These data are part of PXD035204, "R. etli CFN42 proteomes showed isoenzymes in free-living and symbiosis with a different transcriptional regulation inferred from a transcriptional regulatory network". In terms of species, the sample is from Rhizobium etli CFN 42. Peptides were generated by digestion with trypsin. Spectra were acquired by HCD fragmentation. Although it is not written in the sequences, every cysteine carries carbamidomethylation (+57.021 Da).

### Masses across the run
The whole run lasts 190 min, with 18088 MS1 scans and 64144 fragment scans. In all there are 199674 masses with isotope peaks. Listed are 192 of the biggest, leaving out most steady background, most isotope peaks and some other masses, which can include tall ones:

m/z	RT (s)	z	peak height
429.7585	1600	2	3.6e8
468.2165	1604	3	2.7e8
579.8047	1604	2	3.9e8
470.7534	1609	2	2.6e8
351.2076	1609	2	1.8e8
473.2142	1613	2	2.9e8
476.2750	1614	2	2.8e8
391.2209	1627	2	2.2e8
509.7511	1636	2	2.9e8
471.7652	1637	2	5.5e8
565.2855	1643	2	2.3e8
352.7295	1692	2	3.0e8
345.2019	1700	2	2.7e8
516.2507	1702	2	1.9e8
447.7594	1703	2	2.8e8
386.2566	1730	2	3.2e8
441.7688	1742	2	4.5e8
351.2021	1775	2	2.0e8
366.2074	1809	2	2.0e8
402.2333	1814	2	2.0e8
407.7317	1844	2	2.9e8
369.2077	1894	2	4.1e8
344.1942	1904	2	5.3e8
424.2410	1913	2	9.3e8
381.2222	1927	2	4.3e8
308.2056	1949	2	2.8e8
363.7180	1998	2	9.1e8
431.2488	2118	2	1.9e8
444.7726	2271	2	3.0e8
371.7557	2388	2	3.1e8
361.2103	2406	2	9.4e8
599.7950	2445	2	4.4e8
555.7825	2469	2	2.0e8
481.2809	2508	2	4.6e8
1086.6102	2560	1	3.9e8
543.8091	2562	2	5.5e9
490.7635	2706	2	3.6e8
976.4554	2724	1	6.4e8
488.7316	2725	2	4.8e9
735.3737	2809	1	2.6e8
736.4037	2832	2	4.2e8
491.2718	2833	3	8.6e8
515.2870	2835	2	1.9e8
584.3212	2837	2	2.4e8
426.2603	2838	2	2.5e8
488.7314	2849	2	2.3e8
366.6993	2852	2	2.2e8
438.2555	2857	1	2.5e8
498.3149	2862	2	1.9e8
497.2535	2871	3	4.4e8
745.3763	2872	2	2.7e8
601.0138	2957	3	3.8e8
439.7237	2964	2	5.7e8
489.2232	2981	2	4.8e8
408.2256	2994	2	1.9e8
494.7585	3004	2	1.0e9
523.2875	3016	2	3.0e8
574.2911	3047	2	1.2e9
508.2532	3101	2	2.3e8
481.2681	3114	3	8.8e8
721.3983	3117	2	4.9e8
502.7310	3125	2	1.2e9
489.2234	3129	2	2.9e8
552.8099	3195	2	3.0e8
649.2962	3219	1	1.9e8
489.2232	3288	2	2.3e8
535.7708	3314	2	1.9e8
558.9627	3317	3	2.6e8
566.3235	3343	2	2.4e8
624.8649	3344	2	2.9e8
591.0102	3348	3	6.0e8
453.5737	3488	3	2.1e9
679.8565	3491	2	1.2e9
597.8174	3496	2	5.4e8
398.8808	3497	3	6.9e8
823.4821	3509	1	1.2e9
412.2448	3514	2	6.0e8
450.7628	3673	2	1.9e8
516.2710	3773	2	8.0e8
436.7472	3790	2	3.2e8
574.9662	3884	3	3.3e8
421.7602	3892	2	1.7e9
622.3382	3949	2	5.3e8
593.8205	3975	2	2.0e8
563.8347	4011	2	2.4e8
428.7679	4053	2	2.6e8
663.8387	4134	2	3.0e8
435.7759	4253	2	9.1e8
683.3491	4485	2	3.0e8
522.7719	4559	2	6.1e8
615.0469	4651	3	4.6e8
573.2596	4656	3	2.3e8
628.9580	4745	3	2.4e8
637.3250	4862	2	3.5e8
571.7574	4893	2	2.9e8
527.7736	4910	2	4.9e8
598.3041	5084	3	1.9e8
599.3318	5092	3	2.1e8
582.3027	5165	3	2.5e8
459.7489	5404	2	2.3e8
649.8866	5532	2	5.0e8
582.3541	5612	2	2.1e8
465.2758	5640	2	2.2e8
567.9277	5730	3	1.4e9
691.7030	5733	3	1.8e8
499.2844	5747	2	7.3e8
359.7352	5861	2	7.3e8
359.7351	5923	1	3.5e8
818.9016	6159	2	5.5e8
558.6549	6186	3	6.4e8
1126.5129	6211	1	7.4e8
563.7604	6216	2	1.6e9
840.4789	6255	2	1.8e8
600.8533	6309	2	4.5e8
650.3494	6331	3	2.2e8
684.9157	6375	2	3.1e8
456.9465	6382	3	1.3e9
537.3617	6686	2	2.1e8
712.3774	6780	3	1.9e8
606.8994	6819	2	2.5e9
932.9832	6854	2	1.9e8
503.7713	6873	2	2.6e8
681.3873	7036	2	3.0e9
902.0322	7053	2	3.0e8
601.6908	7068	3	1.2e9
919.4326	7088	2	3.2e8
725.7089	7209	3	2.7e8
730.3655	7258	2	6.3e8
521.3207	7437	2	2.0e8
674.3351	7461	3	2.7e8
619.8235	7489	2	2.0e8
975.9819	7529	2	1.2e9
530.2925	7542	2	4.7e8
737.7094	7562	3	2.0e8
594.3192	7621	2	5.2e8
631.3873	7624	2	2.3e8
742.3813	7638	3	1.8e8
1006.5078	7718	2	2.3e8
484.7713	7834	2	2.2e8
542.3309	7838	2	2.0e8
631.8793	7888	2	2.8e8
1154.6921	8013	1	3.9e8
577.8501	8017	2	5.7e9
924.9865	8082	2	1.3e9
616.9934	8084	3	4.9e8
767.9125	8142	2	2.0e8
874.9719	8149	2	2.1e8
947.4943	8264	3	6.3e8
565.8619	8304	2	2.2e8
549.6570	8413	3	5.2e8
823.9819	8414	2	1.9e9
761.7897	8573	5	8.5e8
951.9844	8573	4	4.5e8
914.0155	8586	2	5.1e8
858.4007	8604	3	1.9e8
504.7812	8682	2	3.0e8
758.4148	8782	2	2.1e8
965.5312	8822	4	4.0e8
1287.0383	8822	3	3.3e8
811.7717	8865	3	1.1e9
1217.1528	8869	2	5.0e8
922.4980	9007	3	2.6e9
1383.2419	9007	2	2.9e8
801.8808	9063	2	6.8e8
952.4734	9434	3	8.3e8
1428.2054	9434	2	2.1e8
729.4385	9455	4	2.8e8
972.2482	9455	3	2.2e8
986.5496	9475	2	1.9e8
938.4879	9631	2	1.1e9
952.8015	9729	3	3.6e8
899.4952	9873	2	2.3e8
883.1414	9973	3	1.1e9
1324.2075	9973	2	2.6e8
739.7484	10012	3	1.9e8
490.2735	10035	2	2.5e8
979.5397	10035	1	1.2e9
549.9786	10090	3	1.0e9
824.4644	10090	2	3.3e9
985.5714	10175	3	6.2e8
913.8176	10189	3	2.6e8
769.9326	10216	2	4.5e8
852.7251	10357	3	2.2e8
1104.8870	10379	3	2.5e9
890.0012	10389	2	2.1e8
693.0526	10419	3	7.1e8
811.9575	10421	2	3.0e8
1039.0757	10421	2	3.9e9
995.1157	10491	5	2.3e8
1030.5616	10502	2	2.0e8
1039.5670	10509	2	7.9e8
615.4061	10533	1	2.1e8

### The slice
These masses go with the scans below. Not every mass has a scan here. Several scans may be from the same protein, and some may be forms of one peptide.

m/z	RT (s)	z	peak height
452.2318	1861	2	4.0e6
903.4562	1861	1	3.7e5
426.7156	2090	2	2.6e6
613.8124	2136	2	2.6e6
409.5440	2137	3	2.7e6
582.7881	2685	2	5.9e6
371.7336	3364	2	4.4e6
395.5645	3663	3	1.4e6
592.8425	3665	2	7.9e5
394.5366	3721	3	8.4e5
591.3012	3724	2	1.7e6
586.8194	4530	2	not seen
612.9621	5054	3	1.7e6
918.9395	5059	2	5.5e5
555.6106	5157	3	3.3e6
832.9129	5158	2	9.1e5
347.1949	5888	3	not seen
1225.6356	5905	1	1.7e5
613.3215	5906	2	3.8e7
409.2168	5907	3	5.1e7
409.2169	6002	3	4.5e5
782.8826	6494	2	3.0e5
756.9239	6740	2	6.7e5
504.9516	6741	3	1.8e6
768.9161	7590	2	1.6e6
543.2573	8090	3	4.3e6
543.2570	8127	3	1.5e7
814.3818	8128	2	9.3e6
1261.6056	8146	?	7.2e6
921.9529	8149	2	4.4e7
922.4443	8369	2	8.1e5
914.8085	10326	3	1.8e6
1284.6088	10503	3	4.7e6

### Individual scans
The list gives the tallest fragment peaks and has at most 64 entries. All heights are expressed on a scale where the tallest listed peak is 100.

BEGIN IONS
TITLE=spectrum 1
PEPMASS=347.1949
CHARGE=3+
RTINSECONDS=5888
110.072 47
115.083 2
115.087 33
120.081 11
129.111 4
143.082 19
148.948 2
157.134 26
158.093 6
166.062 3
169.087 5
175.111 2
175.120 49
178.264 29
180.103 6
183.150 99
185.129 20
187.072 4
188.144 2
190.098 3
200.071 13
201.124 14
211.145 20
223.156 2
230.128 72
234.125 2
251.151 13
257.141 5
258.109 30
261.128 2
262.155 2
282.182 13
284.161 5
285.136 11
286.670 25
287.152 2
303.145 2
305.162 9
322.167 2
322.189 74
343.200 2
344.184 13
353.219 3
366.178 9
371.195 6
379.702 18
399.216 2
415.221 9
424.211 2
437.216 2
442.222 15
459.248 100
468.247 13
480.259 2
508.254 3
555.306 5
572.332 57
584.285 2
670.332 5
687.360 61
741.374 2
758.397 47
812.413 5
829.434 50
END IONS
Proposed peptides:
- PIAADIHFR (99%)
Annotation: 175.120 -> y1 | 322.189 -> y2 | 459.248 -> y3 | 230.128 -> y3++ | 572.332 -> y4 | 286.670 -> y4++ | 687.360 -> y5 | 344.184 -> y5++ | 758.397 -> y6 | 379.702 -> y6++ | 829.434 -> y7 | 415.221 -> y7++ | 211.145 -> b2 | 282.182 -> b3 | 353.219 -> b4 | 468.247 -> b5 | 158.093 -> y1-NH3 | 305.162 -> y2-NH3 | 442.222 -> y3-NH3 | 555.306 -> y4-NH3 | 670.332 -> y5-NH3 | 741.374 -> y6-NH3 | 812.413 -> y7-NH3 | 183.150 -> a2 | 115.087 -> internal AA-CO | 143.082 -> internal AA | 157.134 -> internal IA-CO | 185.129 -> internal IA | 187.072 -> internal AD | 223.156 -> internal IH-CO | 251.151 -> internal IH | 257.141 -> internal HF-CO | 258.109 -> internal AAD | 285.136 -> internal HF | 366.178 -> internal DIH | 371.195 -> internal IAAD | 437.216 -> internal ADIH | 110.072 -> immonium H | 120.081 -> immonium F

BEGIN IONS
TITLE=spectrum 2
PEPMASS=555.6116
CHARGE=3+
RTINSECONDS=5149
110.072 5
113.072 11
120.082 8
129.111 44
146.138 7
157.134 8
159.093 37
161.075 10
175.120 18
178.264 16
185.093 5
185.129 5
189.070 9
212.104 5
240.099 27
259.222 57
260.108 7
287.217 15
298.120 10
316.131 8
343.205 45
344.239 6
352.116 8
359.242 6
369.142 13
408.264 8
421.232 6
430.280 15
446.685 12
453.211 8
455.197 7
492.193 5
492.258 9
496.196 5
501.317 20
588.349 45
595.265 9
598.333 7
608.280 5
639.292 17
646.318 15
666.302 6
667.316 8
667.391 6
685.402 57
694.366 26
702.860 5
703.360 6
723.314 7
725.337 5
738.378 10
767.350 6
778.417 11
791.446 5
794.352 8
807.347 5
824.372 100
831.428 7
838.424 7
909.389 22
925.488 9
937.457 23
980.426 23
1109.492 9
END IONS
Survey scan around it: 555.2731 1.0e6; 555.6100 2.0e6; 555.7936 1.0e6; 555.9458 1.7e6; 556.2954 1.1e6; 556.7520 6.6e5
Proposed peptides:
- WDGHVAGADAPSAAALR (99%)
Annotation: 175.120 -> y1 | 359.242 -> y3 | 430.280 -> y4 | 501.317 -> y5 | 588.349 -> y6 | 685.402 -> y7 | 343.205 -> y7++ | 496.196 -> b4 | 595.265 -> b5 | 666.302 -> b6 | 909.389 -> b9 | 455.197 -> b9++ | 980.426 -> b10 | 667.391 -> y7-H2O | 110.072 -> immonium H | 159.093 -> immonium W

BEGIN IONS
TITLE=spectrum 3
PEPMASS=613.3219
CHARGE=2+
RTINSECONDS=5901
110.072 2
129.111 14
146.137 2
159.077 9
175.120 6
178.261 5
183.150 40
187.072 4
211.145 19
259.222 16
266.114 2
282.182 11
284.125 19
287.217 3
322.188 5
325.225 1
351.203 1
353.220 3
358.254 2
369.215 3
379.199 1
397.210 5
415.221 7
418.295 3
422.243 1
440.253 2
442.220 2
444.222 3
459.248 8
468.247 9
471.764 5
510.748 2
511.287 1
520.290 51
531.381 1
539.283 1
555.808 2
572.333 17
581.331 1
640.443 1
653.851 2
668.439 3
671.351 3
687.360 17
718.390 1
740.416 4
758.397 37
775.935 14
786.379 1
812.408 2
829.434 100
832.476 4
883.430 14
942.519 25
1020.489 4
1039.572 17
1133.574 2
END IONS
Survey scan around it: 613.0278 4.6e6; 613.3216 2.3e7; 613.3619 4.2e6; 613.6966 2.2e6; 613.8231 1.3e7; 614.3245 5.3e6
Relative to scan 1, the neutral mass is about 186.07 Da heavier. Recurring here: that scan's y1, y2, y3, y4, y5, y6, y7 and y7++. Shifted by that mass: scan 1's b2 to 397.210 (b4 here), b3 to 468.247 (b5 here), b4 to 539.283 (b6 here).
Proposed peptides:
- DAPIAADIHFR (99%)
Annotation: 175.120 -> y1 | 322.188 -> y2 | 459.248 -> y3 | 572.333 -> y4 | 687.360 -> y5 | 758.397 -> y6 | 829.434 -> y7 | 415.221 -> y7++ | 942.519 -> y8 | 471.764 -> y8++ | 1039.572 -> y9 | 520.290 -> y9++ | 555.808 -> y10++ | 187.072 -> b2 | 284.125 -> b3 | 397.210 -> b4 | 468.247 -> b5 | 539.283 -> b6 | 442.220 -> y3-NH3 | 812.408 -> y7-NH3 | 511.287 -> y9-H2O++ | 266.114 -> b3-H2O | 379.199 -> b4-H2O | 159.077 -> a2 | 369.215 -> a4 | 440.253 -> a5 | 183.150 -> internal PI-CO | 211.145 -> internal PI | 282.182 -> internal API | 353.220 -> internal APIA | 581.331 -> internal PIAADI | 110.072 -> immonium H

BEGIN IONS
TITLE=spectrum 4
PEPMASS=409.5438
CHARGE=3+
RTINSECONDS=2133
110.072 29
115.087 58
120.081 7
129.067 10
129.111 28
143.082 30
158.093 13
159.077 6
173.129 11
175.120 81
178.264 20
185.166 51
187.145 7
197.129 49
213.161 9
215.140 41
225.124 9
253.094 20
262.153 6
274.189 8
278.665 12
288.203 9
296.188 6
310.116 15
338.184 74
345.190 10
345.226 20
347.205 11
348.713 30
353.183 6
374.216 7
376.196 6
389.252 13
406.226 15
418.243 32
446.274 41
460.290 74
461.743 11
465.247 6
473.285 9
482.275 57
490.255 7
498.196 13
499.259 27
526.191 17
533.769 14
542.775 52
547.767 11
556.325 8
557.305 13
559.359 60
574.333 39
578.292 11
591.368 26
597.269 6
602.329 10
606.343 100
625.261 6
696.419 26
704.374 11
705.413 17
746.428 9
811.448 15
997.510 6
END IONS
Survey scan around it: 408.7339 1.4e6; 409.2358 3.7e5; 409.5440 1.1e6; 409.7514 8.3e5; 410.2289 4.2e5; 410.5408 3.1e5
Proposed peptides:
- AASGEDHVATLR (99%)
Annotation: 175.120 -> y1 | 288.203 -> y2 | 389.252 -> y3 | 460.290 -> y4 | 559.359 -> y5 | 696.419 -> y6 | 348.713 -> y6++ | 811.448 -> y7 | 406.226 -> y7++ | 997.510 -> y9 | 499.259 -> y9++ | 542.775 -> y10++ | 578.292 -> y11++ | 143.082 -> b2 | 158.093 -> y1-NH3 | 461.743 -> y8-H2O++ | 490.255 -> y9-H2O++ | 533.769 -> y10-H2O++ | 115.087 -> a2 | 110.072 -> immonium H

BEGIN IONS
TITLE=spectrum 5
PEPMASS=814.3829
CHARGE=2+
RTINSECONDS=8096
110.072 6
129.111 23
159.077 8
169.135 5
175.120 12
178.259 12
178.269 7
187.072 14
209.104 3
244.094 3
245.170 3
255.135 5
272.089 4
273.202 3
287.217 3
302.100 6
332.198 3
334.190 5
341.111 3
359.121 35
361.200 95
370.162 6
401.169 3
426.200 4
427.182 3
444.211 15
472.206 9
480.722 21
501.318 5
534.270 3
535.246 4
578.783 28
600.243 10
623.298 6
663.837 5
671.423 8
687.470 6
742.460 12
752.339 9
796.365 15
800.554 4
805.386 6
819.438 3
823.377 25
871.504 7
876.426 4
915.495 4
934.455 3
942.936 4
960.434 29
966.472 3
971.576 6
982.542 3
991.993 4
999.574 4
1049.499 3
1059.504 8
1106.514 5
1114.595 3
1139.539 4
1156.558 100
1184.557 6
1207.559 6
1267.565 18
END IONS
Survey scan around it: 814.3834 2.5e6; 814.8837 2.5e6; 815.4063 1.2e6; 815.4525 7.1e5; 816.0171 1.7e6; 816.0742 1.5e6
Proposed peptides:
- DADGLPVHAEFDWR (99%)
Annotation: 175.120 -> y1 | 361.200 -> y2 | 623.298 -> y4 | 752.339 -> y5 | 823.377 -> y6 | 960.434 -> y7 | 480.722 -> y7++ | 1059.504 -> y8 | 1156.558 -> y9 | 578.783 -> y9++ | 663.837 -> y11++ | 187.072 -> b2 | 302.100 -> b3 | 359.121 -> b4 | 472.206 -> b5 | 805.386 -> b8 | 876.426 -> b9 | 1267.565 -> b12 | 1139.539 -> y9-NH3 | 341.111 -> b4-H2O | 159.077 -> a2 | 444.211 -> a5 | 209.104 -> internal HA | 244.094 -> internal ADG | 334.190 -> internal PVH | 534.270 -> internal PVHAE | 110.072 -> immonium H

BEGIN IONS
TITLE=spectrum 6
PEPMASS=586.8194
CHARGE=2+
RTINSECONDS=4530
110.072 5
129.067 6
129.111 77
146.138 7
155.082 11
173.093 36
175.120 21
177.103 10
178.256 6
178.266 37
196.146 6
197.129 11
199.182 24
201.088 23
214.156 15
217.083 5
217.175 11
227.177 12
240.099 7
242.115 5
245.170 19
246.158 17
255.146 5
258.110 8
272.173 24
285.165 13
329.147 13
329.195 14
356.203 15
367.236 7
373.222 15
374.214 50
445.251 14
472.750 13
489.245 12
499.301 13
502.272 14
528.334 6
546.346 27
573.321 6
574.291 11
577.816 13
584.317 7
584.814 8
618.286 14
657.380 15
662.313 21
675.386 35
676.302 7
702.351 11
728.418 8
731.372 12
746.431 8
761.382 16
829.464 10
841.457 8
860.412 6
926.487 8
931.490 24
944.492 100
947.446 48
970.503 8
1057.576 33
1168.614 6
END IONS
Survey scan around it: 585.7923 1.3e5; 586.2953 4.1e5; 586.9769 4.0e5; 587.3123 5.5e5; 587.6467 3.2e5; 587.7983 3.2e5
Proposed peptides:
- QIGLVAETDAR (90%)
Annotation: 175.120 -> y1 | 246.158 -> y2 | 662.313 -> y6 | 761.382 -> y7 | 931.490 -> y9 | 214.156 -> a2 | 577.816 -> prec-H2O++

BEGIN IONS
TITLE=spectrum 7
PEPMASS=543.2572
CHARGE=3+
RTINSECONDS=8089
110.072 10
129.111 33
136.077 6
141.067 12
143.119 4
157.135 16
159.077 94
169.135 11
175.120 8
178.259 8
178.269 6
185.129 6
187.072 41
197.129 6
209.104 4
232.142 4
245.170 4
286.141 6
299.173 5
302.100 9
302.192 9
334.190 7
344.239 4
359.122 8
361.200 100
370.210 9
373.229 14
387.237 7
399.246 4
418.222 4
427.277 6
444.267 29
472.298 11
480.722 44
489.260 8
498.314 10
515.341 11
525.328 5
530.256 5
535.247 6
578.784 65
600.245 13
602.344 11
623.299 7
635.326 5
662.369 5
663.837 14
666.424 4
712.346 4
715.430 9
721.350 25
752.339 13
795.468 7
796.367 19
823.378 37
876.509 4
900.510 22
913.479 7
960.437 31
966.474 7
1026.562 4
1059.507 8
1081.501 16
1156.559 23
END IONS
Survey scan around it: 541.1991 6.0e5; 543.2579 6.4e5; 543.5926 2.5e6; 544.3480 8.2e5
Same neutral mass as scan 5, in a different charge state and at about the same time. The peaks in common include that scan's y5, y6, y7, y7++, y8, y9, y9++ and y11++.
Proposed peptides:
- DADGLPVHAEFDWR (99%)
Annotation: 175.120 -> y1 | 361.200 -> y2 | 623.299 -> y4 | 752.339 -> y5 | 823.378 -> y6 | 960.437 -> y7 | 480.722 -> y7++ | 1059.507 -> y8 | 530.256 -> y8++ | 1156.559 -> y9 | 578.784 -> y9++ | 635.326 -> y10++ | 663.837 -> y11++ | 721.350 -> y12++ | 187.072 -> b2 | 302.100 -> b3 | 359.122 -> b4 | 712.346 -> y12-H2O++ | 159.077 -> a2 | 169.135 -> internal PV-CO | 197.129 -> internal PV | 209.104 -> internal HA | 286.141 -> internal DGL | 334.190 -> internal PVH | 110.072 -> immonium H

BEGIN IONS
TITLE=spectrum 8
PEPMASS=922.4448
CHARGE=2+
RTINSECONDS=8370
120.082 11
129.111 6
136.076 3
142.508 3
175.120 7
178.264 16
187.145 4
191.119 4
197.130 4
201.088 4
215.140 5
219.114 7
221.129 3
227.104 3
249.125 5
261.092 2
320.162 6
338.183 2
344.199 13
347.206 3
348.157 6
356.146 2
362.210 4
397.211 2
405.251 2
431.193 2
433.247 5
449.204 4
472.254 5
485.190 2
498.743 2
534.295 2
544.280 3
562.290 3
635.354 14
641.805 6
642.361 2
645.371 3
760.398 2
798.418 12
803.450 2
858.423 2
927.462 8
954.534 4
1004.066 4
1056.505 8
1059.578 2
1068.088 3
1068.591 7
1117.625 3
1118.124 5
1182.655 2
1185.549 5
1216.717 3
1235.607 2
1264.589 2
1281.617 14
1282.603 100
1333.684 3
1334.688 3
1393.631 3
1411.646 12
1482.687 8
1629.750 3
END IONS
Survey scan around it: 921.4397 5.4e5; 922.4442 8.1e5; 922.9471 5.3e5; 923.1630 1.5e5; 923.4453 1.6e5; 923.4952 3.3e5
Proposed peptides:
- LTFAEPEQ[Deamidated]EYPSLYR (99%)
Annotation: 175.120 -> y1 | 338.183 -> y2 | 635.354 -> y5 | 798.418 -> y6 | 927.462 -> y7 | 1056.505 -> y8 | 1185.549 -> y9 | 1282.603 -> y10 | 641.805 -> y10++ | 1411.646 -> y11 | 1482.687 -> y12 | 1629.750 -> y13 | 215.140 -> b2 | 362.210 -> b3 | 433.247 -> b4 | 562.290 -> b5 | 1393.631 -> b12 | 1264.589 -> y10-H2O | 197.130 -> b2-H2O | 344.199 -> b3-H2O | 544.280 -> b5-H2O | 187.145 -> a2 | 405.251 -> a4 | 534.295 -> a5 | 191.119 -> internal FA-CO | 201.088 -> internal AE | 219.114 -> internal FA | 221.129 -> internal TF-CO | 227.104 -> internal EP | 249.125 -> internal TF | 320.162 -> internal TFA | 348.157 -> internal FAE | 356.146 -> internal EPE | 449.204 -> internal TFAE | 485.190 -> internal EPEQ[Deamidated] | 120.082 -> immonium F | 136.076 -> immonium Y

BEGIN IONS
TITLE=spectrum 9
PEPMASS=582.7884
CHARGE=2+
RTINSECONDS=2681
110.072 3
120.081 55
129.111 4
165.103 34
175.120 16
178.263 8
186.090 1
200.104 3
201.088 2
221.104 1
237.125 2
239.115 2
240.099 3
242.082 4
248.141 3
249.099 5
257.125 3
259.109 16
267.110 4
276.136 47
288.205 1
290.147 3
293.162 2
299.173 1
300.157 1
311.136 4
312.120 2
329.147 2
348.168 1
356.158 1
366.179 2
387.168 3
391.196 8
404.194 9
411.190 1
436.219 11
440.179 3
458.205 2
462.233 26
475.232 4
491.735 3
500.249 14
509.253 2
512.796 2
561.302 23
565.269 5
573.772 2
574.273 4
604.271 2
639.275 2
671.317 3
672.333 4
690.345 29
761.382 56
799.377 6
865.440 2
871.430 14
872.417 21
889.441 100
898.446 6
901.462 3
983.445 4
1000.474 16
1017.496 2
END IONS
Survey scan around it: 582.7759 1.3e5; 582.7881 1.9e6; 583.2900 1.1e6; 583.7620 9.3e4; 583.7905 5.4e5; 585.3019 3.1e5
Proposed peptides:
- FQQAEVATDR (99%)
Annotation: 175.120 -> y1 | 290.147 -> y2 | 391.196 -> y3 | 462.233 -> y4 | 561.302 -> y5 | 690.345 -> y6 | 761.382 -> y7 | 889.441 -> y8 | 1017.496 -> y9 | 509.253 -> y9++ | 276.136 -> b2 | 404.194 -> b3 | 475.232 -> b4 | 604.271 -> b5 | 672.333 -> y6-H2O | 871.430 -> y8-H2O | 872.417 -> y8-NH3 | 436.219 -> y8-H2O++ | 1000.474 -> y9-NH3 | 500.249 -> y9-H2O++ | 259.109 -> b2-NH3 | 387.168 -> b3-NH3 | 458.205 -> b4-NH3 | 248.141 -> a2 | 574.273 -> prec-NH3++ | 200.104 -> internal QA | 201.088 -> internal AE | 257.125 -> internal QQ | 300.157 -> internal AEV | 311.136 -> internal QAE-H2O | 329.147 -> internal QAE | 120.081 -> immonium F

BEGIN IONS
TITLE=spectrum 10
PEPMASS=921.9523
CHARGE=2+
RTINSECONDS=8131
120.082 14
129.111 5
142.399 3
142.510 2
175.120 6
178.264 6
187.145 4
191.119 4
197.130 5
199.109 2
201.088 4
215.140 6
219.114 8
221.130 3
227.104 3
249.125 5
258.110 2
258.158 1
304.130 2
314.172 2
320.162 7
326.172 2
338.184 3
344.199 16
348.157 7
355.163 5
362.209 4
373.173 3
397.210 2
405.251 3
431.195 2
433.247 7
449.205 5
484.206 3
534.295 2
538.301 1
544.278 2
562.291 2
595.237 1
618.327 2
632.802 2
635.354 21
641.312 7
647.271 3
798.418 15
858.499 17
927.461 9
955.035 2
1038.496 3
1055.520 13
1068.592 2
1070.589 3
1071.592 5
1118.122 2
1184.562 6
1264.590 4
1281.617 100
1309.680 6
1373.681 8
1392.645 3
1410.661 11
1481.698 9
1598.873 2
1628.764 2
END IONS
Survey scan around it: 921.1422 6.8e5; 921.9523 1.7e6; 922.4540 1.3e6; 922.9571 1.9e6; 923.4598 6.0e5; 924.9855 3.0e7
Against scan 8, this peptide measures about 0.98 Da lighter. The peaks in common include that scan's b3, b4, b5, y1, y2, y5, y6 and y7. Moved by the same mass, divided by the ion's charge: that scan's b12 to 1392.645, y8 to 1055.520, y9 to 1184.562, y10 to 1281.617, y10++ to 641.312.
Proposed peptides:
- LTFAEPEQEYPSLYR (99%)
Annotation: 175.120 -> y1 | 338.184 -> y2 | 538.301 -> y4 | 635.354 -> y5 | 798.418 -> y6 | 927.461 -> y7 | 1055.520 -> y8 | 1184.562 -> y9 | 1281.617 -> y10 | 641.312 -> y10++ | 1410.661 -> y11 | 1481.698 -> y12 | 1628.764 -> y13 | 215.140 -> b2 | 362.209 -> b3 | 433.247 -> b4 | 562.291 -> b5 | 1392.645 -> b12 | 618.327 -> y5-NH3 | 1038.496 -> y8-NH3 | 1264.590 -> y10-NH3 | 632.802 -> y10-NH3++ | 197.130 -> b2-H2O | 344.199 -> b3-H2O | 544.278 -> b5-H2O | 187.145 -> a2 | 405.251 -> a4 | 534.295 -> a5 | 191.119 -> internal FA-CO | 199.109 -> internal EP-CO | 201.088 -> internal AE | 219.114 -> internal FA | 221.130 -> internal TF-CO | 227.104 -> internal EP | 249.125 -> internal TF | 258.110 -> internal EQ | 320.162 -> internal TFA | 348.157 -> internal FAE | 355.163 -> internal PEQ | 449.205 -> internal TFAE | 484.206 -> internal EPEQ | 647.271 -> internal PEQEY | 120.082 -> immonium F

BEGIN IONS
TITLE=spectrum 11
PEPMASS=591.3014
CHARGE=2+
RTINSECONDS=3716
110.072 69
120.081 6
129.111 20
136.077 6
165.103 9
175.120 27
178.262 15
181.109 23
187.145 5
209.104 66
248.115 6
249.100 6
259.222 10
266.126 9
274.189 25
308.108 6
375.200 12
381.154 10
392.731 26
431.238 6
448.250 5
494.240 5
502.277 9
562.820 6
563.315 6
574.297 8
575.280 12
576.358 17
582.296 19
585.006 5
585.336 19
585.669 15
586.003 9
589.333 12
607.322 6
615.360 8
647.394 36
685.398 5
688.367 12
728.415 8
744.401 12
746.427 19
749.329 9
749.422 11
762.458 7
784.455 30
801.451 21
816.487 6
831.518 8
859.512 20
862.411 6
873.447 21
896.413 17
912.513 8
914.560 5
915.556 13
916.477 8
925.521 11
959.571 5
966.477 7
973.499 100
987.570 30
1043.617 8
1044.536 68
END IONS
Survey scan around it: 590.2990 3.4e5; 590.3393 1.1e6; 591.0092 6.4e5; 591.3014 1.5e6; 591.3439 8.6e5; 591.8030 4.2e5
Proposed peptides:
- HAGDLLAEAER (99%)
Annotation: 175.120 -> y1 | 375.200 -> y3 | 575.280 -> y5 | 688.367 -> y6 | 801.451 -> y7 | 916.477 -> y8 | 973.499 -> y9 | 1044.536 -> y10 | 209.104 -> b2 | 266.126 -> b3 | 381.154 -> b4 | 494.240 -> b5 | 607.322 -> b6 | 248.115 -> b3-H2O | 181.109 -> a2 | 582.296 -> prec-H2O++ | 110.072 -> immonium H

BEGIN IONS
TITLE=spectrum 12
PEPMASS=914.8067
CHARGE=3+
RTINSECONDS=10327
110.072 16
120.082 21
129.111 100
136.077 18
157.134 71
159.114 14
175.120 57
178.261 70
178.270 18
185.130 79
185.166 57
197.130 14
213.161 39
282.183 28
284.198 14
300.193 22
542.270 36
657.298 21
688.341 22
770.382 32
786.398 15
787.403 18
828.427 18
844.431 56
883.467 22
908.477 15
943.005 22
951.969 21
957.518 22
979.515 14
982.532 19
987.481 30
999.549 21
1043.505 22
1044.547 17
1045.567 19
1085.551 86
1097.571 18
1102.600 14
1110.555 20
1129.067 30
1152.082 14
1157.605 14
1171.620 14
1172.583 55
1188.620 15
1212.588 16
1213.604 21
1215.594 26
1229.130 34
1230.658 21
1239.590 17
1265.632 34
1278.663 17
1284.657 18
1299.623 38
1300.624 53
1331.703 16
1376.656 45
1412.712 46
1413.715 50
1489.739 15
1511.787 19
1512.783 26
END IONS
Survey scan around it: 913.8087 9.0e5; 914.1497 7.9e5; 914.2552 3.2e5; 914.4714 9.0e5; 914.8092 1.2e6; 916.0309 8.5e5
Proposed peptides:
- RDVVSEAASQLGAQLEEIGVQAENAR picked at isotope +2 (90%)
Annotation: 175.120 -> y1 | 688.341 -> y6 | 787.403 -> y7 | 844.431 -> y8 | 957.518 -> y9 | 1215.594 -> y11 | 828.427 -> b8 | 1043.505 -> b10 | 1213.604 -> b12 | 1284.657 -> b13 | 1412.712 -> b14 | 542.270 -> y5-H2O | 770.382 -> y7-NH3 | 1239.590 -> b24-NH3++ | 129.111 -> a1 | 1413.715 -> b14 13C

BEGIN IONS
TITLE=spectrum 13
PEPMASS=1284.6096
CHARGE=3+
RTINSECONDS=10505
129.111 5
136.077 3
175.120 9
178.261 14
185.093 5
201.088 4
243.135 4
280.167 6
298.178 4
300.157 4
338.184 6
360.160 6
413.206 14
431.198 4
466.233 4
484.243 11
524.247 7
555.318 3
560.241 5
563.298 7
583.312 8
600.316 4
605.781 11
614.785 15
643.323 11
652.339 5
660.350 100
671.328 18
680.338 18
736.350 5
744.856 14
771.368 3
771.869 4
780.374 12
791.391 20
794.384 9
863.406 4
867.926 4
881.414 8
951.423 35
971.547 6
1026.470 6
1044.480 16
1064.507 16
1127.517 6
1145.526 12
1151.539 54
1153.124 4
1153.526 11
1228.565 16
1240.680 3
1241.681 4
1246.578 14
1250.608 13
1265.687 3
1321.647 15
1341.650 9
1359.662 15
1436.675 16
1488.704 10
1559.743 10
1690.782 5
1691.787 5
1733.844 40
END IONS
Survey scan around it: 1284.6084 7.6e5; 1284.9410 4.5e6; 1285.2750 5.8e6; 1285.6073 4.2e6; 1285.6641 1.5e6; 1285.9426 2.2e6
Proposed peptides:
- HGTVEGVNSYTTIEAMLDAEPSIDAVSLCMPPQYR (99%)
Annotation: 175.120 -> y1 | 338.184 -> y2 | 563.298 -> y4 | 660.350 -> y5 | 791.391 -> y6 | 951.423 -> y7 | 1064.507 -> y8 | 1151.539 -> y9 | 1250.608 -> y10 | 1321.647 -> y11 | 1436.675 -> y12 | 1733.844 -> y15 | 524.247 -> b5 | 680.338 -> b7 | 794.384 -> b8 | 881.414 -> b9 | 1044.480 -> b10 | 1145.526 -> b11 | 1246.578 -> b12 | 1359.662 -> b13 | 1488.704 -> b14 | 744.856 -> b14++ | 1559.743 -> b15 | 780.374 -> b15++ | 1690.782 -> b16 | 643.323 -> y5-NH3 | 863.406 -> b9-H2O | 1026.470 -> b10-H2O | 1127.517 -> b11-H2O | 1228.565 -> b12-H2O | 614.785 -> b12-H2O++ | 1341.650 -> b13-H2O | 671.328 -> b13-H2O++ | 771.368 -> b15-H2O++ | 771.869 -> b15-NH3++ | 185.093 -> internal PS | 201.088 -> internal EA | 243.135 -> internal IE | 280.167 -> internal PSI-H2O | 298.178 -> internal PSI | 300.157 -> internal LDA | 360.160 -> internal MLD | 413.206 -> internal PSID | 431.198 -> internal AMLD | 484.243 -> internal PSIDA | 583.312 -> internal PSIDAV | 136.077 -> immonium Y | 1691.787 -> b16 13C

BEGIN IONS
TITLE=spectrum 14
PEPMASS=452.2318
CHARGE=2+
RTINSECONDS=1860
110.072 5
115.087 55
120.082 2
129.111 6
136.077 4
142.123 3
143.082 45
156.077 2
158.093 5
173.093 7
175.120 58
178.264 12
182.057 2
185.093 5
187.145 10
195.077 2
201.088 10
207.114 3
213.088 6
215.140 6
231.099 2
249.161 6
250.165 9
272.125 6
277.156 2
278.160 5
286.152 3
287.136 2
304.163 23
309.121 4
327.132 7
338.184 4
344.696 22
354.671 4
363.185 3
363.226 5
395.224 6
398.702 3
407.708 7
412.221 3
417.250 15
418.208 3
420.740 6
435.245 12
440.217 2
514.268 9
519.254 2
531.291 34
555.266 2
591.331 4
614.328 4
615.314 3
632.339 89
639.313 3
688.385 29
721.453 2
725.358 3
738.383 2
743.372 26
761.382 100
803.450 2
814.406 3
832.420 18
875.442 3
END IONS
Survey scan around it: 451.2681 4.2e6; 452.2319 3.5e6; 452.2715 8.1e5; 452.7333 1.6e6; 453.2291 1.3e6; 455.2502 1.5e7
Proposed peptides:
- AAETNLER (99%)
Annotation: 175.120 -> y1 | 304.163 -> y2 | 417.250 -> y3 | 531.291 -> y4 | 632.339 -> y5 | 761.382 -> y6 | 832.420 -> y7 | 143.082 -> b2 | 272.125 -> b3 | 158.093 -> y1-NH3 | 286.152 -> y2-H2O | 287.136 -> y2-NH3 | 514.268 -> y4-NH3 | 614.328 -> y5-H2O | 615.314 -> y5-NH3 | 743.372 -> y6-H2O | 814.406 -> y7-H2O | 407.708 -> y7-H2O++ | 115.087 -> a2 | 173.093 -> internal AE-CO | 201.088 -> internal AE | 213.088 -> internal ET-H2O | 231.099 -> internal ET

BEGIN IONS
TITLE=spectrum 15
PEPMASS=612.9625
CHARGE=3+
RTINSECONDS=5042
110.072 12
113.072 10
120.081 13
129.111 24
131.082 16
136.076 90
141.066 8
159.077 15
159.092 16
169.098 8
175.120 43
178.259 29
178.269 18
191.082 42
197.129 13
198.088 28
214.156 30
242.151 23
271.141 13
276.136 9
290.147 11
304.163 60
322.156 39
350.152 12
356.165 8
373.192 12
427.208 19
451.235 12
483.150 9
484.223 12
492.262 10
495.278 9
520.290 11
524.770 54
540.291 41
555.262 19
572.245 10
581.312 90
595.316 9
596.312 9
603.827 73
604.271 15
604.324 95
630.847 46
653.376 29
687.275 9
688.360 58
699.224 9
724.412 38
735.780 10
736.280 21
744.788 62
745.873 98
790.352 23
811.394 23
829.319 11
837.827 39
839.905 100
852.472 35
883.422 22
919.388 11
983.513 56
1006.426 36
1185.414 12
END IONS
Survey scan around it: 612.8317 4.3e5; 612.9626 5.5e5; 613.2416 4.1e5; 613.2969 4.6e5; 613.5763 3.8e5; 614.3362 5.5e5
Proposed peptides:
- ASGMDDVIFSGSGNRPAR (99%)
Annotation: 175.120 -> y1 | 451.235 -> y9++ | 524.770 -> y10++ | 581.312 -> y11++ | 630.847 -> y12++ | 688.360 -> y13++ | 745.873 -> y14++ | 811.394 -> y15++ | 839.905 -> y16++ | 883.422 -> y17++ | 159.077 -> b2 | 141.066 -> b2-H2O | 198.088 -> b3-H2O | 131.082 -> a2 | 120.081 -> immonium F
Looks chimeric with: YWDDDHSEWNADER (3+), giving 304.163 -> y2 | 350.152 -> b2 | 604.271 -> y5 | 790.352 -> y6 | 919.388 -> y7 | 1006.426 -> y8

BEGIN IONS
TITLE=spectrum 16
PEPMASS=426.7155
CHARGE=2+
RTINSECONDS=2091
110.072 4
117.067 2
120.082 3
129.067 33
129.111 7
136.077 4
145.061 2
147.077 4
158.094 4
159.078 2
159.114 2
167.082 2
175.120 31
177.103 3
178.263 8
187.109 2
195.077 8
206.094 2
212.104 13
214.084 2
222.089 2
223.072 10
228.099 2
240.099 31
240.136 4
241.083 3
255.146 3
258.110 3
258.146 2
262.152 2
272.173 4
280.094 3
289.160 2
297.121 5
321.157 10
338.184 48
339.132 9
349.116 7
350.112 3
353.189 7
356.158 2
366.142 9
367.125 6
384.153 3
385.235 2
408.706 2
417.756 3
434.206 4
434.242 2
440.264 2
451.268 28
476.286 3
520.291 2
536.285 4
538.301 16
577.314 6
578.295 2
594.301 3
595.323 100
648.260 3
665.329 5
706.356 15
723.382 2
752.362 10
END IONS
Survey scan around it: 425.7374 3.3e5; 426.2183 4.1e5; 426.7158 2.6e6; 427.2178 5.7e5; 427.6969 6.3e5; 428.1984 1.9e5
Proposed peptides:
- EQGSLYR (99%)
Annotation: 175.120 -> y1 | 338.184 -> y2 | 451.268 -> y3 | 538.301 -> y4 | 595.323 -> y5 | 723.382 -> y6 | 258.110 -> b2 | 158.094 -> y1-NH3 | 321.157 -> y2-NH3 | 434.242 -> y3-NH3 | 520.291 -> y4-H2O | 577.314 -> y5-H2O | 578.295 -> y5-NH3 | 289.160 -> y5-H2O++ | 706.356 -> y6-NH3 | 353.189 -> y6-H2O++ | 240.099 -> b2-H2O | 241.083 -> b2-NH3 | 297.121 -> b3-H2O | 384.153 -> b4-H2O | 117.067 -> internal GS-CO | 145.061 -> internal GS | 240.136 -> internal GSL-H2O | 258.146 -> internal GSL | 136.077 -> immonium Y

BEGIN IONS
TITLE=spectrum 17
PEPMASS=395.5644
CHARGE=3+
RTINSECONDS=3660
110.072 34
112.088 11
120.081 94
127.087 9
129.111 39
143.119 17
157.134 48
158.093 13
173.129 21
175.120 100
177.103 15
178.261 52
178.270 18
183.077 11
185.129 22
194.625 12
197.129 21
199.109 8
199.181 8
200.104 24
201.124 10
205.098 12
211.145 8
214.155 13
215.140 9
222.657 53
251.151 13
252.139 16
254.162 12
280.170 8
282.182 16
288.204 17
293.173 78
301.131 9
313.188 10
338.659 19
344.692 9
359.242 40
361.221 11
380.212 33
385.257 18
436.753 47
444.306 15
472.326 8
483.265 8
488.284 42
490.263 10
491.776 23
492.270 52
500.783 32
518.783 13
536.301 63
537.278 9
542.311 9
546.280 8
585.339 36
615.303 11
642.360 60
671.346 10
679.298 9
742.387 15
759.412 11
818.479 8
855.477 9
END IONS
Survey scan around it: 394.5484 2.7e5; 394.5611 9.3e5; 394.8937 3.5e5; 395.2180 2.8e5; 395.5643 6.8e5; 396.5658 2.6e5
Proposed peptides:
- LAQLAEDIRR (99%)
Annotation: 175.120 -> y1 | 444.306 -> y3 | 222.657 -> y3++ | 280.170 -> y4++ | 344.692 -> y5++ | 759.412 -> y6 | 380.212 -> y6++ | 436.753 -> y7++ | 500.783 -> y8++ | 536.301 -> y9++ | 185.129 -> b2 | 313.188 -> b3 | 158.093 -> y1-NH3 | 542.311 -> y4-NH3 | 671.346 -> y5-NH3 | 742.387 -> y6-NH3 | 855.477 -> y7-NH3 | 491.776 -> y8-H2O++ | 492.270 -> y8-NH3++ | 157.134 -> a2 | 112.088 -> immonium R-NH3

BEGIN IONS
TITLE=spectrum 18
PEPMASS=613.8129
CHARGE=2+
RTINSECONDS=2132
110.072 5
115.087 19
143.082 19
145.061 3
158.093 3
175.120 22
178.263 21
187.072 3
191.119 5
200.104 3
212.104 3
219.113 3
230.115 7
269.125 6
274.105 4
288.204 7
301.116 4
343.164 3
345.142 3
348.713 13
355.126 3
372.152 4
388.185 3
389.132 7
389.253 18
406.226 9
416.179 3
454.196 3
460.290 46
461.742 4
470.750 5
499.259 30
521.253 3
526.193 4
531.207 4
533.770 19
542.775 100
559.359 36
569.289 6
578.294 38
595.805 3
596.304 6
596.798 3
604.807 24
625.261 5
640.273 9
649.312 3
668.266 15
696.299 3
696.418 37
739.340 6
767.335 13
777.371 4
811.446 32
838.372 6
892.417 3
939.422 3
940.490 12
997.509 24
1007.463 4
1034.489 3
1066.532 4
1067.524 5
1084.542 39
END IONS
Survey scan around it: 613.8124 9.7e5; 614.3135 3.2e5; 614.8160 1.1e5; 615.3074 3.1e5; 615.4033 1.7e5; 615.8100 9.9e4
Same neutral mass as scan 4, at another charge and at about the same time. Recurring here: that scan's y6, y6++, y7, y7++, y9, y9++, y10++ and y11++.
Proposed peptides:
- AASGEDHVATLR (99%)
Annotation: 175.120 -> y1 | 288.204 -> y2 | 389.253 -> y3 | 460.290 -> y4 | 559.359 -> y5 | 696.418 -> y6 | 348.713 -> y6++ | 811.446 -> y7 | 406.226 -> y7++ | 940.490 -> y8 | 470.750 -> y8++ | 997.509 -> y9 | 499.259 -> y9++ | 1084.542 -> y10 | 542.775 -> y10++ | 578.294 -> y11++ | 143.082 -> b2 | 230.115 -> b3 | 416.179 -> b5 | 531.207 -> b6 | 668.266 -> b7 | 767.335 -> b8 | 838.372 -> b9 | 939.422 -> b10 | 158.093 -> y1-NH3 | 461.742 -> y8-H2O++ | 1066.532 -> y10-H2O | 1067.524 -> y10-NH3 | 533.770 -> y10-H2O++ | 569.289 -> y11-H2O++ | 212.104 -> b3-H2O | 269.125 -> b4-H2O | 1034.489 -> b11-H2O | 115.087 -> a2 | 388.185 -> a5 | 640.273 -> a7 | 739.340 -> a8 | 604.807 -> prec-H2O++ | 145.061 -> internal SG | 187.072 -> internal GE | 274.105 -> internal SGE | 345.142 -> internal ASGE | 389.132 -> internal SGED | 110.072 -> immonium H
Looks chimeric with: AFTEQQAQM[Oxidation]R (2+), giving 219.113 -> b2 | 521.253 -> y4 | 649.312 -> y5 | 777.371 -> y6 | 1007.463 -> y8

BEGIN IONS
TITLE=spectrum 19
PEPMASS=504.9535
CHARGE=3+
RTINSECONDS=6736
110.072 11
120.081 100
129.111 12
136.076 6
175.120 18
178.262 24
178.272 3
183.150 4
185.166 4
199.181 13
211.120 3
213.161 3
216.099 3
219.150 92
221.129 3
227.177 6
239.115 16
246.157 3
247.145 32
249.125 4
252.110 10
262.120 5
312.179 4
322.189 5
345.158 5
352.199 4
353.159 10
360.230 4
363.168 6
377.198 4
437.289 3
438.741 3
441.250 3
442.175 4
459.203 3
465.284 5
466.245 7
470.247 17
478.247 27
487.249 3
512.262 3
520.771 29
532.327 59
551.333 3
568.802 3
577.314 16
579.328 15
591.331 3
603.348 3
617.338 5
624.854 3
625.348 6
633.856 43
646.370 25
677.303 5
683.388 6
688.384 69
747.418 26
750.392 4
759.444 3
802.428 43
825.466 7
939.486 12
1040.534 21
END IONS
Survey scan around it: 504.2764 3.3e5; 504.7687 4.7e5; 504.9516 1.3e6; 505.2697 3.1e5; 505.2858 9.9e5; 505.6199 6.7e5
Proposed peptides:
- FVIITHNPITMAR (99%)
Annotation: 175.120 -> y1 | 246.157 -> y2 | 377.198 -> y3 | 478.247 -> y4 | 591.331 -> y5 | 688.384 -> y6 | 802.428 -> y7 | 939.486 -> y8 | 470.247 -> y8++ | 1040.534 -> y9 | 520.771 -> y9++ | 577.314 -> y10++ | 633.856 -> y11++ | 683.388 -> y12++ | 247.145 -> b2 | 360.230 -> b3 | 825.466 -> b7 | 512.262 -> y9-NH3++ | 568.802 -> y10-NH3++ | 624.854 -> y11-H2O++ | 625.348 -> b11-H2O++ | 219.150 -> a2 | 185.166 -> internal VI-CO | 199.181 -> internal II-CO | 211.120 -> internal TH-CO | 213.161 -> internal VI | 227.177 -> internal II | 239.115 -> internal TH | 252.110 -> internal HN | 352.199 -> internal ITH | 353.159 -> internal THN | 465.284 -> internal IITH | 466.245 -> internal ITHN | 110.072 -> immonium H | 120.081 -> immonium F
Looks chimeric with: GGFTNPLFR (2+), giving 262.120 -> b3 | 322.189 -> y2 | 363.168 -> b4 | 532.327 -> y4 | 646.370 -> y5 | 747.418 -> y6

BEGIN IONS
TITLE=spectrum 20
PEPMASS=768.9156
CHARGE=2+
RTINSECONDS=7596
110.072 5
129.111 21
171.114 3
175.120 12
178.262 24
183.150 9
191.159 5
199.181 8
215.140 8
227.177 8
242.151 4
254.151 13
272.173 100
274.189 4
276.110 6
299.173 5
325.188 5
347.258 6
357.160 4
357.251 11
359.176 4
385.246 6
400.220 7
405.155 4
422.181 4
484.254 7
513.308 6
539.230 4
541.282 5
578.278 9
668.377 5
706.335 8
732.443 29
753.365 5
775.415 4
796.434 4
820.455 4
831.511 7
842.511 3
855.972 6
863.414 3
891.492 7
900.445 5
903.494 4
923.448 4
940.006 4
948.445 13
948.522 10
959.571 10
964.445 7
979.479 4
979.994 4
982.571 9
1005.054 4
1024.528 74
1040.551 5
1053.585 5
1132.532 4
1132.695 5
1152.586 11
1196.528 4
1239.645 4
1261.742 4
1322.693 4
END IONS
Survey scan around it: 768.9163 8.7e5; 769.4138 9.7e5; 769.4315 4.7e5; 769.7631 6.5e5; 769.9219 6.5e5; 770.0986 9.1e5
Proposed peptides:
- LTGLQPMQALPDPR (99%)
Annotation: 175.120 -> y1 | 272.173 -> y2 | 484.254 -> y4 | 668.377 -> y6 | 796.434 -> y7 | 1024.528 -> y9 | 1152.586 -> y10 | 1322.693 -> y12 | 215.140 -> b2 | 385.246 -> b4 | 513.308 -> b5 | 1053.585 -> b10 | 254.151 -> b3-H2O | 357.251 -> a4 | 171.114 -> internal GL | 242.151 -> internal LQ | 299.173 -> internal GLQ | 357.160 -> internal QPM | 400.220 -> internal TGLQ | 541.282 -> internal PMQAL

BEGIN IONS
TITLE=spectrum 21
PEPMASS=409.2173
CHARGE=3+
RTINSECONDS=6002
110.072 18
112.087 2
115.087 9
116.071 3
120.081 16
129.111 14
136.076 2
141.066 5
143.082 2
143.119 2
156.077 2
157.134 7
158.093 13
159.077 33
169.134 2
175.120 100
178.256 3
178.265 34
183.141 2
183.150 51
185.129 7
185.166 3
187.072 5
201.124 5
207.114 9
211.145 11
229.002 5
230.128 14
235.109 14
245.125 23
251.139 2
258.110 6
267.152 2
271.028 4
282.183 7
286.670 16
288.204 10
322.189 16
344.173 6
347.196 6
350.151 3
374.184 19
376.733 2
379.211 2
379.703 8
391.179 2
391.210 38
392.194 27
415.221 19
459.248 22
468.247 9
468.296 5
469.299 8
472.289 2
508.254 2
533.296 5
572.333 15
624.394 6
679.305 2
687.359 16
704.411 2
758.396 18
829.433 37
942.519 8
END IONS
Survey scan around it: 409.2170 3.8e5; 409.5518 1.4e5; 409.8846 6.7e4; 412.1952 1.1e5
Same neutral mass as scan 3, at another charge, but 2 min later. The peaks in common include scan 3's y2, y3, y4, y5, y6, y7, y7++ and y8.
Proposed peptides:
- DAPIAADIHFR (99%)
Annotation: 175.120 -> y1 | 322.189 -> y2 | 459.248 -> y3 | 230.128 -> y3++ | 572.333 -> y4 | 286.670 -> y4++ | 687.359 -> y5 | 758.396 -> y6 | 379.703 -> y6++ | 829.433 -> y7 | 415.221 -> y7++ | 942.519 -> y8 | 347.196 -> y9+++ | 187.072 -> b2 | 468.247 -> b5 | 158.093 -> y1-NH3 | 159.077 -> a2 | 115.087 -> internal AA-CO | 143.082 -> internal AA | 157.134 -> internal IA-CO | 183.150 -> internal PI-CO | 185.129 -> internal IA | 211.145 -> internal PI | 258.110 -> internal AAD | 282.183 -> internal API | 110.072 -> immonium H | 112.087 -> immonium R-NH3 | 120.081 -> immonium F

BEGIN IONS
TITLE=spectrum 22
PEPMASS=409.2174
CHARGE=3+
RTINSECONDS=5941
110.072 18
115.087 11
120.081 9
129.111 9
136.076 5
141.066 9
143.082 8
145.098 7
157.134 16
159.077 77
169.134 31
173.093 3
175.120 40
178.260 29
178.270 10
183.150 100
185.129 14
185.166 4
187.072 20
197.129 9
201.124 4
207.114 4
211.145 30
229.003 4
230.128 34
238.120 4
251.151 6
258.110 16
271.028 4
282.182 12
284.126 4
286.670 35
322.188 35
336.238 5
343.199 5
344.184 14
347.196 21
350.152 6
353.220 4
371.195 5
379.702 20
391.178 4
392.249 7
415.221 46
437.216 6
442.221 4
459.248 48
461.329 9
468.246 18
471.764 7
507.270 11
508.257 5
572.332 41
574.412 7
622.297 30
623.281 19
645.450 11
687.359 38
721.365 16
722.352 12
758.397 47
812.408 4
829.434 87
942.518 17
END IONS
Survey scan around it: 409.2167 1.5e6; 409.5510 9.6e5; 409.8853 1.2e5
The same precursor as scan 21. Shared peaks include that scan's y4++, y5, y6, y6++, y7, y7++, y8 and y9+++.
Proposed peptides:
- DAPIAADIHFR (99%)
Annotation: 175.120 -> y1 | 322.188 -> y2 | 459.248 -> y3 | 230.128 -> y3++ | 572.332 -> y4 | 286.670 -> y4++ | 687.359 -> y5 | 344.184 -> y5++ | 758.397 -> y6 | 379.702 -> y6++ | 829.434 -> y7 | 415.221 -> y7++ | 942.518 -> y8 | 471.764 -> y8++ | 347.196 -> y9+++ | 187.072 -> b2 | 284.126 -> b3 | 468.246 -> b5 | 442.221 -> y3-NH3 | 812.408 -> y7-NH3 | 159.077 -> a2 | 115.087 -> internal AA-CO | 143.082 -> internal AA | 157.134 -> internal IA-CO | 183.150 -> internal PI-CO | 185.129 -> internal IA | 211.145 -> internal PI | 251.151 -> internal IH | 258.110 -> internal AAD | 282.182 -> internal API | 353.220 -> internal APIA | 371.195 -> internal IAAD | 437.216 -> internal ADIH | 110.072 -> immonium H | 120.081 -> immonium F

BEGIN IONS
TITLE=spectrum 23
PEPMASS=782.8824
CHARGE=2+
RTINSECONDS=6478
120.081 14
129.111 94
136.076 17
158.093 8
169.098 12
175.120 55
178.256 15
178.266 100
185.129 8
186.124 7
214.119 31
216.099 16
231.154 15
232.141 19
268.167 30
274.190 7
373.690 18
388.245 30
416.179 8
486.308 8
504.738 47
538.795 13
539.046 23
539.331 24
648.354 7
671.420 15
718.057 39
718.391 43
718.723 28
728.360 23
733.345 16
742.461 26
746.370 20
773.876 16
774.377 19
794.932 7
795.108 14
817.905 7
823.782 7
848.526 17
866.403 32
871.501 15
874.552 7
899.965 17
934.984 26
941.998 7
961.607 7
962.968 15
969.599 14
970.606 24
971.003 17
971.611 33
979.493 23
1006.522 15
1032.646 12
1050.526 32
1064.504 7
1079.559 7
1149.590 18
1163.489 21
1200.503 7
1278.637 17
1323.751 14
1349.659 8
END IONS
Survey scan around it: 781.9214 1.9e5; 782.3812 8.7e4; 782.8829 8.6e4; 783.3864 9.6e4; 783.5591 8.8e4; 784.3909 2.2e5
Proposed peptides:
- NTAEVALYLDNGER (80%)
Annotation: 175.120 -> y1 | 866.403 -> y7 | 979.493 -> y8 | 1050.526 -> y9 | 1149.590 -> y10 | 1278.637 -> y11 | 216.099 -> b2 | 416.179 -> b4 | 158.093 -> y1-NH3 | 773.876 -> prec-H2O++ | 774.377 -> prec-NH3++ | 136.076 -> immonium Y

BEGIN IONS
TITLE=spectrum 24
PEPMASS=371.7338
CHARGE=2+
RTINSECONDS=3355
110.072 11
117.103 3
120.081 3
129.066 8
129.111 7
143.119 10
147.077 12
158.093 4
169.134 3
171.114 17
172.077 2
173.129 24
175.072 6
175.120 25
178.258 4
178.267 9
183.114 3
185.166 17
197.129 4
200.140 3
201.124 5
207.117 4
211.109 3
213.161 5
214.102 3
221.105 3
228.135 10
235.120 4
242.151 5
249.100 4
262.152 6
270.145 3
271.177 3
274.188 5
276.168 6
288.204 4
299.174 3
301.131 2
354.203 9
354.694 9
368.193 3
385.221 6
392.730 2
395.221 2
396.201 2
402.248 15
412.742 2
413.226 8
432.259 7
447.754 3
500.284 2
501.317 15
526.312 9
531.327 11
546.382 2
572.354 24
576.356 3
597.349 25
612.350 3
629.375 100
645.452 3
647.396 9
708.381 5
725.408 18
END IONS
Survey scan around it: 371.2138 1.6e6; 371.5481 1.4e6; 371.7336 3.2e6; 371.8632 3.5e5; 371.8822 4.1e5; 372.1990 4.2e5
Proposed peptides:
- LGAVNLR (99%)
Annotation: 175.120 -> y1 | 288.204 -> y2 | 402.248 -> y3 | 501.317 -> y4 | 572.354 -> y5 | 629.375 -> y6 | 171.114 -> b2 | 242.151 -> b3 | 158.093 -> y1-NH3 | 271.177 -> y2-NH3 | 385.221 -> y3-NH3 | 612.350 -> y6-NH3 | 143.119 -> a2 | 129.066 -> internal GA | 200.140 -> internal NL-CO | 228.135 -> internal NL
Looks chimeric with: SSIVQALHTR (3+), giving 175.072 -> b2 | 276.168 -> y2 | 413.226 -> y3 | 526.312 -> y4 | 597.349 -> y5 | 725.408 -> y6

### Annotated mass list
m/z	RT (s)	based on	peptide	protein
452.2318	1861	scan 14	AAETNLER	smc
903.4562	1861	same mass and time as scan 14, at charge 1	AAETNLER	smc
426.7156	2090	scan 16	EQGSLYR	smc
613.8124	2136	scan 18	AASGEDHVATLR	smc
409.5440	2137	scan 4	AASGEDHVATLR	smc
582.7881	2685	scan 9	FQQAEVATDR	smc
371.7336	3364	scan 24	LGAVNLR	smc
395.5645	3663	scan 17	LAQLAEDIRR	smc
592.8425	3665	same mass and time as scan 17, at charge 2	LAQLAEDIRR	smc
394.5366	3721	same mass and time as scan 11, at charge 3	HAGDLLAEAER	smc
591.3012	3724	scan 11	HAGDLLAEAER	smc
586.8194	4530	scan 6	QIGLVAETDAR	smc
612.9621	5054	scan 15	ASGMDDVIFSGSGNRPAR	smc
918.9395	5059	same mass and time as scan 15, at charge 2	ASGMDDVIFSGSGNRPAR	smc
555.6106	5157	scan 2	WDGHVAGADAPSAAALR	smc
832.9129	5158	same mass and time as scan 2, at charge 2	WDGHVAGADAPSAAALR	smc
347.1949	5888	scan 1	PIAADIHFR	gal
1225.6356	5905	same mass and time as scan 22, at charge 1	DAPIAADIHFR	gal
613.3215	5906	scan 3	DAPIAADIHFR	gal
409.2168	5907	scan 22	DAPIAADIHFR	gal
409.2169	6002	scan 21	DAPIAADIHFR	gal
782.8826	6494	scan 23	NTAEVALYLDNGER (uncertain)	smc, if the peptide is right
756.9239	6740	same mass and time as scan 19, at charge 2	FVIITHNPITMAR	smc
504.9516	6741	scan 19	FVIITHNPITMAR	smc
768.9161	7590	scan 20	LTGLQPMQALPDPR	smc
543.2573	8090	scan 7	DADGLPVHAEFDWR	gal
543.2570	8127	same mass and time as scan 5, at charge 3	DADGLPVHAEFDWR	gal
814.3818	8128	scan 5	DADGLPVHAEFDWR	gal
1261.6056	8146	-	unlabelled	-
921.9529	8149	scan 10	LTFAEPEQEYPSLYR	gal
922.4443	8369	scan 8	LTFAEPEQ[Deamidated]EYPSLYR	gal
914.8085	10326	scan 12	RDVVSEAASQLGAQLEEIGVQAENAR picked at isotope +2	smc
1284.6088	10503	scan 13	HGTVEGVNSYTTIEAMLDAEPSIDAVSLCMPPQYR	gal

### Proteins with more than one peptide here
- Scans 1, 3, 5, 7, 8, 10, 13, 21 and 22: 5 peptides of D-galactose-1-dehydrogenase protein (gal, Q2KA75). These scans cover residues 38-72, 199-223 and 256-270 of its 308 residues.
- Scans 2, 4, 6, 9, 11, 12, 14, 15, 16, 17, 18, 19, 20 and 24: 13 peptides of Chromosome partition protein Smc (smc, Q2KBH5). These scans cover residues 58-75, 110-116, 186-193, 321-330, 583-593, 615-631, 708-733, 751-760, 798-809, 849-859, 917-930, 946-952 and 1109-1121 of its 1153 residues. Scan 23 may belong here too.